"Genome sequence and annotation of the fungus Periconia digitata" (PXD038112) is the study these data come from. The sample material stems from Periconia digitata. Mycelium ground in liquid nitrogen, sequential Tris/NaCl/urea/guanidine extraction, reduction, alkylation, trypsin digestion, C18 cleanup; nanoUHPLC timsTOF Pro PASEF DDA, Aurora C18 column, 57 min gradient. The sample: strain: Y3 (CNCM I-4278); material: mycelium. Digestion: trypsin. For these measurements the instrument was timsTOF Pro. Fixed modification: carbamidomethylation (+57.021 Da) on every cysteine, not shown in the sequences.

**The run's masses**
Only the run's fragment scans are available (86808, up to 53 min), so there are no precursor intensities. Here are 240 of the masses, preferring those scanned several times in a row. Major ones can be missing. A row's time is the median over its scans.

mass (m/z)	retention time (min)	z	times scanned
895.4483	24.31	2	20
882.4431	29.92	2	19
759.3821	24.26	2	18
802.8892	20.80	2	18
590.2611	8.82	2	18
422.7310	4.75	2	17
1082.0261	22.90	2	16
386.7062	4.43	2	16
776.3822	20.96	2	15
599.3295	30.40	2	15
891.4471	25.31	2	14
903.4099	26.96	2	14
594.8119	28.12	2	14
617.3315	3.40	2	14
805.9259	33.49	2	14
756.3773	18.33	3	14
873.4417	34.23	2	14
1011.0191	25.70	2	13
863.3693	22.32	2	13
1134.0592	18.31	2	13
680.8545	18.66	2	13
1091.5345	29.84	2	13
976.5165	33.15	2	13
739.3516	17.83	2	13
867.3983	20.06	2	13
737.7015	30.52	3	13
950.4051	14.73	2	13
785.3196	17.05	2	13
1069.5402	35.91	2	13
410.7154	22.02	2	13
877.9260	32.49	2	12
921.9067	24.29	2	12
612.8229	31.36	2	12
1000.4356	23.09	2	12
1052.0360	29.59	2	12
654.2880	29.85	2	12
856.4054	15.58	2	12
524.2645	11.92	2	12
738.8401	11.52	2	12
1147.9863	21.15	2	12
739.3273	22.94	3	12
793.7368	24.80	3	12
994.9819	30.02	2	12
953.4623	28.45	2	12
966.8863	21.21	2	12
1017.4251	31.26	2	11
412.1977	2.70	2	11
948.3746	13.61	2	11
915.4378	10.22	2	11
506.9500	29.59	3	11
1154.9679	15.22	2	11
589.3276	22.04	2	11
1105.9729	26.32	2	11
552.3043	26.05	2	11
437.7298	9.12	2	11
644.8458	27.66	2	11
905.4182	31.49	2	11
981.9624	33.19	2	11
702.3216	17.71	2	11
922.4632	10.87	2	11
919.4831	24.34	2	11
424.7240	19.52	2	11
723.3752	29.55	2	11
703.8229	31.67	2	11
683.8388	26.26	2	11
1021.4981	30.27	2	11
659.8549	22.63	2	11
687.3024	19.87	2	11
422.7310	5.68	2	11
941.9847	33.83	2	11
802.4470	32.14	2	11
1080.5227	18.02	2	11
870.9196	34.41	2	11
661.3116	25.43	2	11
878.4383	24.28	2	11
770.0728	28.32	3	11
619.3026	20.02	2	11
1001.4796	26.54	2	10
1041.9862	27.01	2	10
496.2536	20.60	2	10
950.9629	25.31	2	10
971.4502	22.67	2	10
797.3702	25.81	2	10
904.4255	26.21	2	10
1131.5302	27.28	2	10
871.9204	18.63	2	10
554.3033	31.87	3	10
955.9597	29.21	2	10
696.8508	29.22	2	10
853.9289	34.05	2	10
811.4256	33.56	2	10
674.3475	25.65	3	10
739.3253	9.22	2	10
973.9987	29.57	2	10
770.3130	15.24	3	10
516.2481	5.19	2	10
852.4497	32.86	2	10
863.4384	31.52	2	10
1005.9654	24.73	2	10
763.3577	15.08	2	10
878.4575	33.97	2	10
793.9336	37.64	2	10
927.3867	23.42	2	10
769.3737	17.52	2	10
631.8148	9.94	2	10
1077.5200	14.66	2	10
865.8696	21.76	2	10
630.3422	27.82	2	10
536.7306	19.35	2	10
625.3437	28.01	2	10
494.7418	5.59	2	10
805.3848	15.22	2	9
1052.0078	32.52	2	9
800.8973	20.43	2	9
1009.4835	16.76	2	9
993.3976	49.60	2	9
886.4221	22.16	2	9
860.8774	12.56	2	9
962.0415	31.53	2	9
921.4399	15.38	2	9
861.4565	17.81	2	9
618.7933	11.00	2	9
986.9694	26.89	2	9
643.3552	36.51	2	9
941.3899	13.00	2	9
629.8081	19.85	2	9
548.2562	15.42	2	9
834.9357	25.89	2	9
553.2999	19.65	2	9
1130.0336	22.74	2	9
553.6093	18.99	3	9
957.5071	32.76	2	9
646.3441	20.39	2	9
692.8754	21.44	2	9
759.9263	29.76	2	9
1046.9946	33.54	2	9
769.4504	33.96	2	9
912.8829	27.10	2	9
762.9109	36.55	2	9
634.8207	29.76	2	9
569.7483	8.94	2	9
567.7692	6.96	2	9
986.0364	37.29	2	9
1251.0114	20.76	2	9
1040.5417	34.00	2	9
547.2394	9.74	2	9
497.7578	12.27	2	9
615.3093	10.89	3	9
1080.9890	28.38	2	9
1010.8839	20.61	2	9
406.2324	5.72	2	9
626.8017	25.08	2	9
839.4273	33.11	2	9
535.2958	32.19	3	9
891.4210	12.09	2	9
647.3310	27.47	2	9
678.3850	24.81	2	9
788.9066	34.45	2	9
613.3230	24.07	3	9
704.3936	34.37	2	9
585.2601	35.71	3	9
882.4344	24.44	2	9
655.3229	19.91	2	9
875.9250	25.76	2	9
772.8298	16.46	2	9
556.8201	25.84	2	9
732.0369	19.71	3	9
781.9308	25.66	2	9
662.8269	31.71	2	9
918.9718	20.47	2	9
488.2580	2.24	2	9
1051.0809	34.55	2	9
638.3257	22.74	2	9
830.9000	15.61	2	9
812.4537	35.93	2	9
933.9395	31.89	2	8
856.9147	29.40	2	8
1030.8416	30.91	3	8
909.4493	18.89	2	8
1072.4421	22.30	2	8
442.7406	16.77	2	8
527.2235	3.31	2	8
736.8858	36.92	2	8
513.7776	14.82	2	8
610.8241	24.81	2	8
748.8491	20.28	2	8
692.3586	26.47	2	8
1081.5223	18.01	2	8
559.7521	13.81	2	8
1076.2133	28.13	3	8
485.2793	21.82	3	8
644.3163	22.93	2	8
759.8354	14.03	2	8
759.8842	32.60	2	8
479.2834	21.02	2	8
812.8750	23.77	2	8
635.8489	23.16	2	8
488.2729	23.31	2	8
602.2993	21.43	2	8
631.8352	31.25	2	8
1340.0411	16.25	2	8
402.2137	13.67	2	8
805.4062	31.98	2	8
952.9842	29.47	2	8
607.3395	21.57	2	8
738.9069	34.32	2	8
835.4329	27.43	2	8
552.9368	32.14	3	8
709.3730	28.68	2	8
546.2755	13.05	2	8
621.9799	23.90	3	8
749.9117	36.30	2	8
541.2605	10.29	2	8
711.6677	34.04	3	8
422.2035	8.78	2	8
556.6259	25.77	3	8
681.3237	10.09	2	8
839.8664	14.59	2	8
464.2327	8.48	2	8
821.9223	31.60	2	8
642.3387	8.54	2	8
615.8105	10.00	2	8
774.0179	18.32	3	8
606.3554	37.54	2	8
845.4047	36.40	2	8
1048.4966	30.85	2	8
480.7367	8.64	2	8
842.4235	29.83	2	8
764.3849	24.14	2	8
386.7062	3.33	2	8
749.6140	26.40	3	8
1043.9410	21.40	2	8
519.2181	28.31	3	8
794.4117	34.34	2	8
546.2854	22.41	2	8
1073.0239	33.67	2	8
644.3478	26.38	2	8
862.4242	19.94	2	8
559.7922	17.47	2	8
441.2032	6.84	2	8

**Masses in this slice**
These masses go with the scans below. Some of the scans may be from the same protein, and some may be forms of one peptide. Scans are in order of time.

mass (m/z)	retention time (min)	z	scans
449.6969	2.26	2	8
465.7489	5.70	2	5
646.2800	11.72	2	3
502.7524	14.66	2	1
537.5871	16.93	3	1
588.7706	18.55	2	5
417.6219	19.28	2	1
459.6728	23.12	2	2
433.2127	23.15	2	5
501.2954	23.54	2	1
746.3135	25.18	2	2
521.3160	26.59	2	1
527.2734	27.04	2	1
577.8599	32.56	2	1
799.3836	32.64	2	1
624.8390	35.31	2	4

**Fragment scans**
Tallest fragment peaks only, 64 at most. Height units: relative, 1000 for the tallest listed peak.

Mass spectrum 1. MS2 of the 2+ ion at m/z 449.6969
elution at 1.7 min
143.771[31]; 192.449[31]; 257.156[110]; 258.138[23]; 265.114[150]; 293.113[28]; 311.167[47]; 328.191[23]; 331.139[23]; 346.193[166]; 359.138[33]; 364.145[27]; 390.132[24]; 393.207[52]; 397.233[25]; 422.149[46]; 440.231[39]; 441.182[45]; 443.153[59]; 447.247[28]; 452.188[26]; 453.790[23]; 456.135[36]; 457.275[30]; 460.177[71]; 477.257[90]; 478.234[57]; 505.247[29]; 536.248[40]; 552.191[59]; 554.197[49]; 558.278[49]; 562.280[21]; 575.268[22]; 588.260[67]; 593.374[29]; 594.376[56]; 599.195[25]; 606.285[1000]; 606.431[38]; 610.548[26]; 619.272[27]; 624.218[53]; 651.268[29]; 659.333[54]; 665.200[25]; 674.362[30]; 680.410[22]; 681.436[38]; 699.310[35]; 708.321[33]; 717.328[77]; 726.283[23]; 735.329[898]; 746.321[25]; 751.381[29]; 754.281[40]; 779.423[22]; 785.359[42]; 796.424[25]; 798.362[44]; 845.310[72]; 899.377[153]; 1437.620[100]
Peak annotations: y5 606.285; y6 735.329; a2 265.114; y4 477.257; y6-H2O 717.328; b5 624.218; b3 422.149; parent-NH3 2+ 441.182; b2 293.113; int(EEM) 390.132; y2-NH3 258.138; int(MAQ) 331.139
Top hit: YEEMAQK
Match confidence: medium, 75%
Other possibilities: other [very low, 25%]

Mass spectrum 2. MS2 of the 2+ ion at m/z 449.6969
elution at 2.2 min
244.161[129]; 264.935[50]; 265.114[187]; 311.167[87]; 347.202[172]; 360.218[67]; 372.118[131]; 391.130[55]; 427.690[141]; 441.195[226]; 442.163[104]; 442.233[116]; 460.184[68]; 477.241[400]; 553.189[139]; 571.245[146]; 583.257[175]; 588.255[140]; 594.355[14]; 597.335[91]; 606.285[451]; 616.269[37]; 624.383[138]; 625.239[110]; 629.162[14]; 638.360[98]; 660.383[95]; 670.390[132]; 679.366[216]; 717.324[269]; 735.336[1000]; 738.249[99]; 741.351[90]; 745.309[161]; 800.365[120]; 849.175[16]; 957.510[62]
Peak annotations: y6 735.336; y5 606.285; y4 477.241; y6-H2O 717.324; parent-NH3 2+ 441.195; a2 265.114; b4 553.189; int(EMAQ) 460.184
Top hit: YEEMAQK
Match confidence: high, 98%

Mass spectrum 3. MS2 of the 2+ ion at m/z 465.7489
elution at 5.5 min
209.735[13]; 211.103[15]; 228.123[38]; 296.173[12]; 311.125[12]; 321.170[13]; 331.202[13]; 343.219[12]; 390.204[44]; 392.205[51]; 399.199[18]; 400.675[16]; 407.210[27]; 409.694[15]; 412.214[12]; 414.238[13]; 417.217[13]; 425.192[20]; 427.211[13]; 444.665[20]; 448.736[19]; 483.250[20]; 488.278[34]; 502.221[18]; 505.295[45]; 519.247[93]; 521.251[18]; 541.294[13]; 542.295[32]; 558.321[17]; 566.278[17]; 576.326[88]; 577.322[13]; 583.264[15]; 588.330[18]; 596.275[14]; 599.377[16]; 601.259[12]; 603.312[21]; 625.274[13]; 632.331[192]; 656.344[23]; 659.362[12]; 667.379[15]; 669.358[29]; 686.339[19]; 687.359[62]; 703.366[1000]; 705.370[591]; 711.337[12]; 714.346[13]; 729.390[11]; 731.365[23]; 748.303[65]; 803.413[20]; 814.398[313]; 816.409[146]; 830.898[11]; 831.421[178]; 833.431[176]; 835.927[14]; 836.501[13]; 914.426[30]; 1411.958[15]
Peak annotations: y6 703.366; y7-NH3 814.398; y5 632.331; y7 831.421; y4 519.247; y3 390.204; b6 669.358; y7-H2O 2+ 407.210; y6-NH3 686.339; y4-NH3 502.221; b2-NH3 211.103; b5 541.294
Top hit: VQALEQSR
Match confidence: high, 99%

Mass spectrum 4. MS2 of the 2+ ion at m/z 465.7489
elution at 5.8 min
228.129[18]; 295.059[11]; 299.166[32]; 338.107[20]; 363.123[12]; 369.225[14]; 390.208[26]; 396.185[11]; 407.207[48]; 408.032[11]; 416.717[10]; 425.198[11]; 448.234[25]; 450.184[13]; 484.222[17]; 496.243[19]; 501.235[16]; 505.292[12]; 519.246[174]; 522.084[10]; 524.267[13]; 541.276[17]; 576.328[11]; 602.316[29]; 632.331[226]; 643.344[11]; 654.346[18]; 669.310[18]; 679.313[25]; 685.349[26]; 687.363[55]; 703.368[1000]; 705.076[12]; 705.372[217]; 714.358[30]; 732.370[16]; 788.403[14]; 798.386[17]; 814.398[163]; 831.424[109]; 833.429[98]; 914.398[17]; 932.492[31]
Same precursor as scan 3 and at about the same time. The peaks in common include scan 3's y3, y4, y5, y6 and y7.
Peak annotations: y6 703.368; y5 632.331; y4 519.246; y7-NH3 814.398; y7 831.424; y7-H2O 2+ 407.207; b3 299.166; y3 390.208; y6-H2O 685.349; b2 228.129; y4-H2O 501.235; b5-NH3 524.267
Top hit: VQALEQSR
Match confidence: high, 99%

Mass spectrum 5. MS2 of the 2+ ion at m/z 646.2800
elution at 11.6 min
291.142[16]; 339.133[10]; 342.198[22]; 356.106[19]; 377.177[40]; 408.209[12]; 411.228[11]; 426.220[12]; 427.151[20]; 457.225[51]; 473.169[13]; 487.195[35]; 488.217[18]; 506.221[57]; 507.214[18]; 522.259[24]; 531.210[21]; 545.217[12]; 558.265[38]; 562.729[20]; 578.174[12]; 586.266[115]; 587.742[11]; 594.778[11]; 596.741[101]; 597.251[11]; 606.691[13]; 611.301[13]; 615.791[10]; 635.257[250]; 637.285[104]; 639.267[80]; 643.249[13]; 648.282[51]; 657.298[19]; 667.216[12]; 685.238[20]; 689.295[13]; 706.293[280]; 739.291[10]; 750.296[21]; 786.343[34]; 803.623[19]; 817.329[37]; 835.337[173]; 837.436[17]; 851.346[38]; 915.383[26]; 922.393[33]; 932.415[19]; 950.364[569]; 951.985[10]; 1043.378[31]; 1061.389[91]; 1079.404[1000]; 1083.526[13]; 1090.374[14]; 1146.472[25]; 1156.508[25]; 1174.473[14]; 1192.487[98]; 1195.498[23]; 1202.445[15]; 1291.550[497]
Peak annotations: y9 1079.404; y8 950.364; parent 1291.550; y6 706.293; y5 635.257; y7 835.337; b5 586.266; parent-H2O 2+ 637.285; y10 2+ 596.741; y10 1192.487; y9-H2O 1061.389; y4 506.221; b4 457.225; y3 377.177; y7-H2O 817.329; int(LEDE) 487.195; b7 786.343; b8 915.383; b3 342.198; b6 657.298; y10-H2O 1174.473; y10-H2O 2+ 587.742
Top hit: VLEDEAEESDR
Match confidence: high, 99%

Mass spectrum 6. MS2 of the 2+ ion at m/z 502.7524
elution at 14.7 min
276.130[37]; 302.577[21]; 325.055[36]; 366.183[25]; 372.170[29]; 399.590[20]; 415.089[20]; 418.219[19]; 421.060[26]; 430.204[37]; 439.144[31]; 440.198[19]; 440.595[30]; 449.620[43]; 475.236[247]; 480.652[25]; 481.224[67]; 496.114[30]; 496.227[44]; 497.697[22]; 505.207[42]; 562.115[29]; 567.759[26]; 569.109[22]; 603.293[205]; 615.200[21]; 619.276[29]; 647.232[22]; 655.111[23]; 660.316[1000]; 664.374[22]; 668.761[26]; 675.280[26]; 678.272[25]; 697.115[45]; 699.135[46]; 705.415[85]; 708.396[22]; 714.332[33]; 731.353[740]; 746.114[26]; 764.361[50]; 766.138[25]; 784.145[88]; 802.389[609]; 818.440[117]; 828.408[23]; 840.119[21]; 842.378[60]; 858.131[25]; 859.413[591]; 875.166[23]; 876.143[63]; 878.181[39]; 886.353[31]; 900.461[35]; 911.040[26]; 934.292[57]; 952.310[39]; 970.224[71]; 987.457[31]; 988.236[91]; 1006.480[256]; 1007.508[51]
Peak annotations: none made
Top hit: unassigned

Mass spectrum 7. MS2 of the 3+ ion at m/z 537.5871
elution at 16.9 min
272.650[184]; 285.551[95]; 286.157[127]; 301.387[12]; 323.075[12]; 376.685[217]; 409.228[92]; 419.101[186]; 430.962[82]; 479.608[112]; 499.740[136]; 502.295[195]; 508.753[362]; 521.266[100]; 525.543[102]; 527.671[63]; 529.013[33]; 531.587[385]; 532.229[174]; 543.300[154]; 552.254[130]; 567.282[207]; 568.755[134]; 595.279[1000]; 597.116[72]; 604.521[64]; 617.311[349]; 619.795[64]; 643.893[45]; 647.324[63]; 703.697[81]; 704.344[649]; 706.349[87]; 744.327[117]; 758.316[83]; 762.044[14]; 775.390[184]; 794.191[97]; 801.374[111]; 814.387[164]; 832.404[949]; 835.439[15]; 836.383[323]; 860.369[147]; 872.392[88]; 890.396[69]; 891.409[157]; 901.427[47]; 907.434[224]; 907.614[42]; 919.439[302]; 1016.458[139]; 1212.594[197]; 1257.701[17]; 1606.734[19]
Peak annotations: b5 595.279; y8 832.404; y6 704.344; parent-H2O 3+ 531.587; y10 2+ 508.753; b8 836.383; y9 919.439; a5 567.282; y4 502.295; y7 775.390; y8-H2O 814.387; y10-H2O 2+ 499.740; b9-NH3 890.396; y9-H2O 901.427
Top hit: EHTLNPSGASDDLVR
Match confidence: fairly high, 90%

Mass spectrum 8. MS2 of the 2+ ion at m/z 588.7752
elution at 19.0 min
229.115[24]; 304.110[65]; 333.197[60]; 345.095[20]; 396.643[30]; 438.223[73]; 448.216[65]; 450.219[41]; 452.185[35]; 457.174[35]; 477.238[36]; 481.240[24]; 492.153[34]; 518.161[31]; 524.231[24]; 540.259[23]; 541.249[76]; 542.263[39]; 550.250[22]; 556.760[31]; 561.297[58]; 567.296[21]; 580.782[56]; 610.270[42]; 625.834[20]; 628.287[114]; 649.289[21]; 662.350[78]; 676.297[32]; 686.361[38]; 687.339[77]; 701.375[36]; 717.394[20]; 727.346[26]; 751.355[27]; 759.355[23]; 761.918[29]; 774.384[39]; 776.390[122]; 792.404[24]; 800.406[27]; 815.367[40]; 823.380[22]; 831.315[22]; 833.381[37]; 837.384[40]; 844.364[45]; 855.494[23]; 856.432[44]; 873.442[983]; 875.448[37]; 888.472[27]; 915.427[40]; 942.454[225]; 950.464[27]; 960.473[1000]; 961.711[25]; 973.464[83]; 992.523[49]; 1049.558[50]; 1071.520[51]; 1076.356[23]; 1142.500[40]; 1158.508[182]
Peak annotations: y8 960.473; y7 873.442; y8-H2O 942.454; y6 776.390; y5 662.350; b3 304.110; y3 448.216; y4 561.297; b8 844.364; int(LD) 229.115; y6-NH3 759.355
Top hit: SESPNTLDWK
Match confidence: high, 99%

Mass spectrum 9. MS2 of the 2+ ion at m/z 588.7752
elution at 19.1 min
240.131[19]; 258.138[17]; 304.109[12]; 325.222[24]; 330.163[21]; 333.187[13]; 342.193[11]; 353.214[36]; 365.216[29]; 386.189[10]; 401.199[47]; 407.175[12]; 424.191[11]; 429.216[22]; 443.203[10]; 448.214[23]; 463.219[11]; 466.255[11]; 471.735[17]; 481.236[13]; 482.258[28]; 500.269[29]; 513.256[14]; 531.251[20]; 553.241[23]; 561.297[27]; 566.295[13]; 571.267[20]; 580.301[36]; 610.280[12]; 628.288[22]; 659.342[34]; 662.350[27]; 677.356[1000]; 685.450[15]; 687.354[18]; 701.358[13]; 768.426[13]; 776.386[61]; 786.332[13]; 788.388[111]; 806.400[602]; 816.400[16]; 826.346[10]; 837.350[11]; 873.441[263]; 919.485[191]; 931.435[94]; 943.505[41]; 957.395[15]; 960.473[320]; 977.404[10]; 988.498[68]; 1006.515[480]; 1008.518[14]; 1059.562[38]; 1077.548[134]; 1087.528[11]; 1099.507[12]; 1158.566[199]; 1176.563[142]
Same precursor as scan 8 and at about the same time. The peaks in common include scan 8's b3, y3, y4, y5, y6, y7 and y8.
Peak annotations: y8 960.473; y7 873.441; y6 776.386; y4 561.297; y5 662.350; y3 448.214; y8-H2O 2+ 471.735; y2 333.187; b3 304.109; b8-H2O 826.346
Top hit: SESPNTLDWK
Match confidence: high, 99%
Probably co-isolated: VASIEPGGTFAK (2+, m/z 588.81): y3 365.216; b5 500.269; y6 580.301; y7 677.356; y8 806.400; y9 919.485; y10 1006.515; y11 1077.548

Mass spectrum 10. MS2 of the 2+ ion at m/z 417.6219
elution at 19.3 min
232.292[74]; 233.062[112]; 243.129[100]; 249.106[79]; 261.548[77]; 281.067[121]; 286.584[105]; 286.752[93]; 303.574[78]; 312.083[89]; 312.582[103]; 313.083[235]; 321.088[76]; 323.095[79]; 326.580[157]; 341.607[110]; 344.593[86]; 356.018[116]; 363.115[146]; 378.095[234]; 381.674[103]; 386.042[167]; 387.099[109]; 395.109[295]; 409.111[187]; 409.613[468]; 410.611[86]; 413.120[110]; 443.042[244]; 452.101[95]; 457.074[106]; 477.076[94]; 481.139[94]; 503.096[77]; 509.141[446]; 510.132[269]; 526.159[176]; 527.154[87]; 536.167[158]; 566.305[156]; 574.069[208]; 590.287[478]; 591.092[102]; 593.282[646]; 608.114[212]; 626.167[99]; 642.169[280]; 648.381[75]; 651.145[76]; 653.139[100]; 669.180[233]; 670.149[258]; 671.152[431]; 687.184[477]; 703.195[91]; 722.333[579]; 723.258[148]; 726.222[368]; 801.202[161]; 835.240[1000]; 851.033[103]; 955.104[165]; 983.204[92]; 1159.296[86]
Peak annotations: none made
Top hit: unknown

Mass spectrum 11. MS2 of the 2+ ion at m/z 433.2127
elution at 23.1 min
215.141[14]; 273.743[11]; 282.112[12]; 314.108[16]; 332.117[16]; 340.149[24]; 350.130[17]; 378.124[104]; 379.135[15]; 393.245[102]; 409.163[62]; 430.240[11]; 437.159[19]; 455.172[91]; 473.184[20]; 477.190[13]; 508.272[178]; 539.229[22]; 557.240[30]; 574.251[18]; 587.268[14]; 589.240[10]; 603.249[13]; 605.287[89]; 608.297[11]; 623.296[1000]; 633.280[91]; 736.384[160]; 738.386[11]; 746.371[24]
Peak annotations: y5 623.296; y4 508.272; y6 736.384; int(DDF) 378.124; y3 393.245; b4-H2O 455.172; y5-H2O 605.287; b3-H2O 340.149; b4 473.184; a2 215.141; int(DDFV) 477.190
Top hit: ELDDFVK
Match confidence: high, 99%

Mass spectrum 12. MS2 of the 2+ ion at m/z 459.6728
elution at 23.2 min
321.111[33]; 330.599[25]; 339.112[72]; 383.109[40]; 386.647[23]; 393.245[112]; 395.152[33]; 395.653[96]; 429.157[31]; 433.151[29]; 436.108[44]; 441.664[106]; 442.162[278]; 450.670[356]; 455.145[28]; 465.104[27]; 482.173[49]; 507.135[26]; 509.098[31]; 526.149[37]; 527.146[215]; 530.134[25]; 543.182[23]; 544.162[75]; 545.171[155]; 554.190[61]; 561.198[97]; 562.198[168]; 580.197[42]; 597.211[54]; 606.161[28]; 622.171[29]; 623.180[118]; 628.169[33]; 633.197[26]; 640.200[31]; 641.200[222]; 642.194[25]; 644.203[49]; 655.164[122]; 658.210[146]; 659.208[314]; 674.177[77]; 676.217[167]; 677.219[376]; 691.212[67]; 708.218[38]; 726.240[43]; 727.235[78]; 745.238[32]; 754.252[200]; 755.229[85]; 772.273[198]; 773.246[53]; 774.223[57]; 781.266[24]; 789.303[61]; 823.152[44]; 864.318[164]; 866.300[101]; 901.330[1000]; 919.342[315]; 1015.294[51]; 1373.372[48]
Relative to scan 11, the neutral mass is about 52.92 Da heavier. The peaks in common include scan 11's y3. Moved by the same mass: scan 11's y4 to 561.198, y5 to 676.217, y6 to 789.303.
Peak annotations: parent-H2O 2+ 450.670; y6-NH3 772.273; y5 676.217; y5-H2O 658.210; b5-H2O 655.164; y3 393.245; y4 561.198; y4-NH3 544.162; y6 789.303; y6 2+ 395.152; y6-NH3 2+ 386.647; y4-H2O 543.182
Top hit: ELDDFVK with an iron(III) ion in place of three protons (+52.911 Da) (unlocalised)
Match confidence: fairly high, 90%

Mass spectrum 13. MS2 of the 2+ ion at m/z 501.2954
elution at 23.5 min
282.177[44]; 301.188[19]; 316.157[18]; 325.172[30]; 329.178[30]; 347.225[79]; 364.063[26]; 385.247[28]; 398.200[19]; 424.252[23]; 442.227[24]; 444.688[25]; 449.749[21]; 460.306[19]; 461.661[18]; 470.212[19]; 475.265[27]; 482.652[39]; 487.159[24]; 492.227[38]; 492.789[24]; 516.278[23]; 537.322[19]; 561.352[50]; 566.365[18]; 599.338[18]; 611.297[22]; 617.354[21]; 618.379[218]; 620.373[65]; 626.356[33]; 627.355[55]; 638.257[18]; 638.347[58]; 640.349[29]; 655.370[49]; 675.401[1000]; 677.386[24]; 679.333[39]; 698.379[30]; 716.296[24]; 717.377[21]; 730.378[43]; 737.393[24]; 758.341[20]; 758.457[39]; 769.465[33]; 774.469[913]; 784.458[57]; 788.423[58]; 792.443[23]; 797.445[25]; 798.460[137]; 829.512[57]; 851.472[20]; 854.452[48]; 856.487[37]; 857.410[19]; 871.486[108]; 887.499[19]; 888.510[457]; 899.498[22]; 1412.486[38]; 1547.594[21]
Peak annotations: y7 675.401; y8 774.469; y9 888.510; y6 618.379; y9-NH3 871.486; y3 347.225; b7-NH3 638.347; y5 561.352; b7 655.370; int(GGTI) 329.178; parent-NH3 2+ 492.789; y4 460.306
Top hit: LNVGGTILSK
Match confidence: high, 99%

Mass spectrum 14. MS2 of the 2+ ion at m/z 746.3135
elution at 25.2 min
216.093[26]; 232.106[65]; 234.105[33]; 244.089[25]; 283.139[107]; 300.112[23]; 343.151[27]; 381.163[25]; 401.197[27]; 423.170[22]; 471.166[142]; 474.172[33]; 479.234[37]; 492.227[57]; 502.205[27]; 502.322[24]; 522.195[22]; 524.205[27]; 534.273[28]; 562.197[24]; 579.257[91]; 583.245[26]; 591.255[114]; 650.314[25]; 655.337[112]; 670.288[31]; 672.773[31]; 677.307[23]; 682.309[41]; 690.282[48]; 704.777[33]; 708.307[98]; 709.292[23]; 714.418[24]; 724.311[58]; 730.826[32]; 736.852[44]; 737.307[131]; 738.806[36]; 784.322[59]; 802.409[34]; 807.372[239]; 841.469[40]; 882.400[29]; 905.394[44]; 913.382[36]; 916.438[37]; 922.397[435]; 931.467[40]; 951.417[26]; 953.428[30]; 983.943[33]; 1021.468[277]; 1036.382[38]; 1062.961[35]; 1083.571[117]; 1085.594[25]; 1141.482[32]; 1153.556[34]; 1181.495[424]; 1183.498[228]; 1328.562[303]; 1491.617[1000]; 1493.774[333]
Peak annotations: parent 1491.617; y8 922.397; y10 1181.495; y11 1328.562; y9 1021.468; y7 807.372; b3 471.166; parent-H2O 2+ 737.307; y10 2+ 591.255; a2 283.139; y6 708.307; y5 579.257; b6 784.322; y4 492.227; y6-H2O 690.282; b7 913.382
Top hit: YFCVDVESTEDK
Match confidence: high, 99%

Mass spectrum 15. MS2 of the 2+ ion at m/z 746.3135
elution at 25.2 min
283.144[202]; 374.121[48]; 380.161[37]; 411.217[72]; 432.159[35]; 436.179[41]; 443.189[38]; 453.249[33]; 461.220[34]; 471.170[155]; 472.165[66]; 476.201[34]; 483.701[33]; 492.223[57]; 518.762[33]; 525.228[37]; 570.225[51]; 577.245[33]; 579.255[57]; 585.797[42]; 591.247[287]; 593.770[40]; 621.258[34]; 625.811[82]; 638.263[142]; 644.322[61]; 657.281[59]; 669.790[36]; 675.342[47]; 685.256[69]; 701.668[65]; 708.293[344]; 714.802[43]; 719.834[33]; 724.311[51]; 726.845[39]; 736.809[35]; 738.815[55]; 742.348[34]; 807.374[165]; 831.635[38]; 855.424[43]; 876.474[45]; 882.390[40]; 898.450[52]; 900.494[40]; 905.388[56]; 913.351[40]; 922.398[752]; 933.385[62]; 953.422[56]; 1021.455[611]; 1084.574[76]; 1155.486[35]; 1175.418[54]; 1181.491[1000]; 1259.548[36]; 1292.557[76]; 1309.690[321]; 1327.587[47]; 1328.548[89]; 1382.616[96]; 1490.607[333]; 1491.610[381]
Same precursor as scan 14 and at about the same time. The peaks in common include that scan's y5, y6, y7, y8, y9, y10, y10 2+ and y11.
Peak annotations: y10 1181.491; y8 922.398; y9 1021.455; parent 1491.610; y6 708.293; y10 2+ 591.247; a2 283.144; y7 807.374; b3 471.170; y11 1328.548; b5 685.256; y4 492.223; y5 579.255; b4 570.225; b7 913.351
Top hit: YFCVDVESTEDK
Match confidence: high, 99%

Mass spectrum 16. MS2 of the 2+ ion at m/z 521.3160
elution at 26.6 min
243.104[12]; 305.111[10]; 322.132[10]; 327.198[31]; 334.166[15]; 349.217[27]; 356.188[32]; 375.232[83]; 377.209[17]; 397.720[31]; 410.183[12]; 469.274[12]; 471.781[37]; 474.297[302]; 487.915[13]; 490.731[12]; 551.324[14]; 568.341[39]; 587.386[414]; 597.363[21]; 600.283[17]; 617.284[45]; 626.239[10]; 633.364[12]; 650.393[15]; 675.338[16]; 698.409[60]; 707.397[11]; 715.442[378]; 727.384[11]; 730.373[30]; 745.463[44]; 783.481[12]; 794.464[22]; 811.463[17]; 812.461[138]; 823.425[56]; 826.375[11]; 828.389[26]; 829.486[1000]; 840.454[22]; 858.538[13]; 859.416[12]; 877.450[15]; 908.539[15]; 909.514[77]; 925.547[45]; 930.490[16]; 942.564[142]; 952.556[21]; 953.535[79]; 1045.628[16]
Peak annotations: y7 829.486; y5 587.386; y6 715.442; y4 474.297; y8 942.564; y7-NH3 812.461; y3 375.232; y6-NH3 698.409; y8-NH3 925.547; b5 568.341; y8 2+ 471.781; int(LNQ) 356.188; b3 327.198; y6-H2O 2+ 349.217; y7-H2O 811.463; b6-NH3 650.393; b5-NH3 551.324; int(LNQI) 469.274
Top hit: VLNQIVSLR
Match confidence: high, 99%

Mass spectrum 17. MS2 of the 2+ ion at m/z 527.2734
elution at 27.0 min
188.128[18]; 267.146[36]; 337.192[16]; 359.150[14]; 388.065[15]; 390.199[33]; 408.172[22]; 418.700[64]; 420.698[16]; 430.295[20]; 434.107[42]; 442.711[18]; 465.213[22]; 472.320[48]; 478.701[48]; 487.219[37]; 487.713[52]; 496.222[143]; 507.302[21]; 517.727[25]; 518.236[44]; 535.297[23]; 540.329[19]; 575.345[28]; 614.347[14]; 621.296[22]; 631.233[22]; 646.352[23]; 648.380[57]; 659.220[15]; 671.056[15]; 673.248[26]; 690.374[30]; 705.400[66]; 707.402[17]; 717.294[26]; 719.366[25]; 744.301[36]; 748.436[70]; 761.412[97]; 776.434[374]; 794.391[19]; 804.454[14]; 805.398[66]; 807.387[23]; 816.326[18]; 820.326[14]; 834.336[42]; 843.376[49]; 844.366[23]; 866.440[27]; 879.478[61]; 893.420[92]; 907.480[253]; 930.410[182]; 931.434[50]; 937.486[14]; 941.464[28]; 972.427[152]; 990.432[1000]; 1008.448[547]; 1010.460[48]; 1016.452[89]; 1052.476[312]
Peak annotations: b9 776.434; b10 907.480; b8 705.400; a10 879.478; b7 648.380; b6 535.297; a6 507.302
Top hit: LGGHGILGAMAG
Match confidence: medium, 65%
Other possibilities: other [very low, 35%]

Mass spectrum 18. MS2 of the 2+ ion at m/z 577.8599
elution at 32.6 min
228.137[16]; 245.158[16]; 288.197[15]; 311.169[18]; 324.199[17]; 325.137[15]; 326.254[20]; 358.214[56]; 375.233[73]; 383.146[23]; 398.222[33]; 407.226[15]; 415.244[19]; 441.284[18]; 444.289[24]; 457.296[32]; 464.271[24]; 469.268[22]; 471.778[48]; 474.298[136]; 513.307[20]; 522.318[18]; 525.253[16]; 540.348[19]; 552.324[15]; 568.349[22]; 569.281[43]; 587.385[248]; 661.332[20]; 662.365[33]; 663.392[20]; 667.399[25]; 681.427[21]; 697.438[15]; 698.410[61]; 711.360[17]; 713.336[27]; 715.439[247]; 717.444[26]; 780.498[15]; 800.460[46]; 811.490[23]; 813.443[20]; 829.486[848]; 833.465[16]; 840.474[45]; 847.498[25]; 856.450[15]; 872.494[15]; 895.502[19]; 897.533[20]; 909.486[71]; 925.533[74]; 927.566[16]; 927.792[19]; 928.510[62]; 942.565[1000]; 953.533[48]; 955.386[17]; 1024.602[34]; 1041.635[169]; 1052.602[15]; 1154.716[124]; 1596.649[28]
Against scan 16, this peptide measures about 113.09 Da heavier. Shared peaks include scan 16's y3, y4, y5, y6, y7 and y8. Moved by the same mass: scan 16's b5 to 681.427 (b6 here).
Peak annotations: y8 942.565; y7 829.486; y5 587.385; y6 715.439; y9 1041.635; y4 474.298; parent 1154.716; y8-NH3 925.533; y3 375.233; y6-NH3 698.410; y3-NH3 358.214; y9-NH3 1024.602; y7-H2O 811.490; b5 568.349; b6 681.427; y7 2+ 415.244; a5 540.348; b7 780.498; y2 288.197; y6-H2O 697.438
Top hit: IVLNQIVSLR
Match confidence: high, 99%

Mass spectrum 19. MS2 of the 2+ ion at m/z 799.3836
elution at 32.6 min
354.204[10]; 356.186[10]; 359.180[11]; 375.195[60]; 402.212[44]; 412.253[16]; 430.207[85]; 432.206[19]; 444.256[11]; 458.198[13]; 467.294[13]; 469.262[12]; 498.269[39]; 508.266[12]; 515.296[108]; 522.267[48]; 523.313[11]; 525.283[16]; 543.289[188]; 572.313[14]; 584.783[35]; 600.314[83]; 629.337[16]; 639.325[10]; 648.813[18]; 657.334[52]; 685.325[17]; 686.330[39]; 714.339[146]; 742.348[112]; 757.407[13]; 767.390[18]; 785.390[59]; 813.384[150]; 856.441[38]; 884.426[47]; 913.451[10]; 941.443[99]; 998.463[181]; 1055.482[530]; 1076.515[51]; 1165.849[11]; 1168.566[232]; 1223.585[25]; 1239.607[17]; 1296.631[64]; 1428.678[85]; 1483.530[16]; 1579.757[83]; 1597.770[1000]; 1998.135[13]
Peak annotations: parent 1597.770; y12 1055.482; y13 1168.566; b6 543.289; y11 998.463; y8 813.384; y16 2+ 714.339; y7 742.348; a6 515.296; y10 941.443; b5 430.207; b7 600.314; y15 1296.631; y4 375.195; b10 785.390; b8 657.334; b13 1076.515; y5 522.267; y9 884.426; a5 402.212; b11 856.441; y13 2+ 584.783; b14 1223.585; b10-H2O 767.390; y15 2+ 648.813; y6 685.325; y14 1239.607; a8 629.337; b6-H2O 525.283; b4 359.180; b12 913.451; b8-H2O 639.325
Top hit: GLMGALGGGAAGYFGGNK
Match confidence: high, 99%

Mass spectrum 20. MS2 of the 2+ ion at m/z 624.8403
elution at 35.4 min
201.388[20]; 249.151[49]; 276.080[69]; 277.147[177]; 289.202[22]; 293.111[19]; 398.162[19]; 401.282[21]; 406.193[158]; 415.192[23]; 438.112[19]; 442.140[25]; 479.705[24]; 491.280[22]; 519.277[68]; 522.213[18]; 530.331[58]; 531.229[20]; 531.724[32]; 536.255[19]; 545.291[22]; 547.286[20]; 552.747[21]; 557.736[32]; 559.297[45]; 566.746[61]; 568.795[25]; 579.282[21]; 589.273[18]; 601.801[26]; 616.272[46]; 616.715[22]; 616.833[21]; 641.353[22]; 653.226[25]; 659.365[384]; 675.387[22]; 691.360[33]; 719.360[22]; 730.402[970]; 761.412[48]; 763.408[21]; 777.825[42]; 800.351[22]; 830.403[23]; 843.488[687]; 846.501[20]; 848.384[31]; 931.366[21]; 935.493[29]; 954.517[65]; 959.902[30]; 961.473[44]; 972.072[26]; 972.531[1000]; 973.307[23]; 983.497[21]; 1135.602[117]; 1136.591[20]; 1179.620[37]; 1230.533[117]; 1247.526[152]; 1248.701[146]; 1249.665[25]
Peak annotations: y8 972.531; y6 730.402; y7 843.488; y5 659.365; b2 277.147; b3 406.193; y9 1135.602; b4 519.277; y8-H2O 954.517; y4 530.331; y9-H2O 2+ 559.297; b8 961.473; a6 691.360; b7 848.384; b7-H2O 830.403; a4 491.280; b6 719.360; y5-H2O 641.353; y3 401.282; int(YE) 293.111
Top hit: LYELAEELIR
Match confidence: high, 99%

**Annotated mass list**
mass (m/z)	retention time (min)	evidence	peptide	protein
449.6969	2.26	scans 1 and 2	YEEMAQK	Tropomyosin (A0A9W4USX4)
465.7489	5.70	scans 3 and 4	VQALEQSR	Tropomyosin (A0A9W4USX4)
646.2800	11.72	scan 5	VLEDEAEESDR	Tropomyosin (A0A9W4USX4)
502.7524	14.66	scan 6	unknown	-
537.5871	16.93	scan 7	EHTLNPSGASDDLVR	glutamine--tRNA ligase (A0A9W4XJX8)
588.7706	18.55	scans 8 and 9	SESPNTLDWK	glutamine--tRNA ligase (A0A9W4XJX8)
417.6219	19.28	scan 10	unknown	-
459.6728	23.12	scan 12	ELDDFVK, carrying an iron(III) ion in place of three protons (+52.911 Da) at an undetermined site	Tropomyosin (A0A9W4USX4)
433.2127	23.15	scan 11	ELDDFVK	Tropomyosin (A0A9W4USX4)
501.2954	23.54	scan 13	LNVGGTILSK	glutamine--tRNA ligase (A0A9W4XJX8)
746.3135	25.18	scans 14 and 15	YFCVDVESTEDK	glutamine--tRNA ligase (A0A9W4XJX8)
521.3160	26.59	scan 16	VLNQIVSLR	glutamine--tRNA ligase (A0A9W4XJX8)
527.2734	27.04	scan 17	LGGHGILGAMAG (uncertain)	Glycine zipper 2TM domain-containing protein (A0A9W4XFH0), if the peptide is right
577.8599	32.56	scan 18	IVLNQIVSLR	glutamine--tRNA ligase (A0A9W4XJX8)
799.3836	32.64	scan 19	GLMGALGGGAAGYFGGNK	Glycine zipper 2TM domain-containing protein (A0A9W4XFH0)
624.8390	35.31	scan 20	LYELAEELIR	glutamine--tRNA ligase (A0A9W4XJX8)

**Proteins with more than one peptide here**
- Scans 2, 3, 4, 5, 11 and 12: 4 peptides of Tropomyosin (PDIGIT_LOCUS14794, A0A9W4USX4). These scans cover residues 90-100, 123-130, 137-143 and 150-156 of its 161 residues. Scan 1 may belong here too.
- Scans 7, 8, 9, 13, 14, 15, 16, 18 and 20: 7 peptides of glutamine--tRNA ligase (PDIGIT_LOCUS4273, A0A9W4XJX8). These scans cover residues 166-175, 333-342, 561-570, 601-615 and 623-644 of its 649 residues.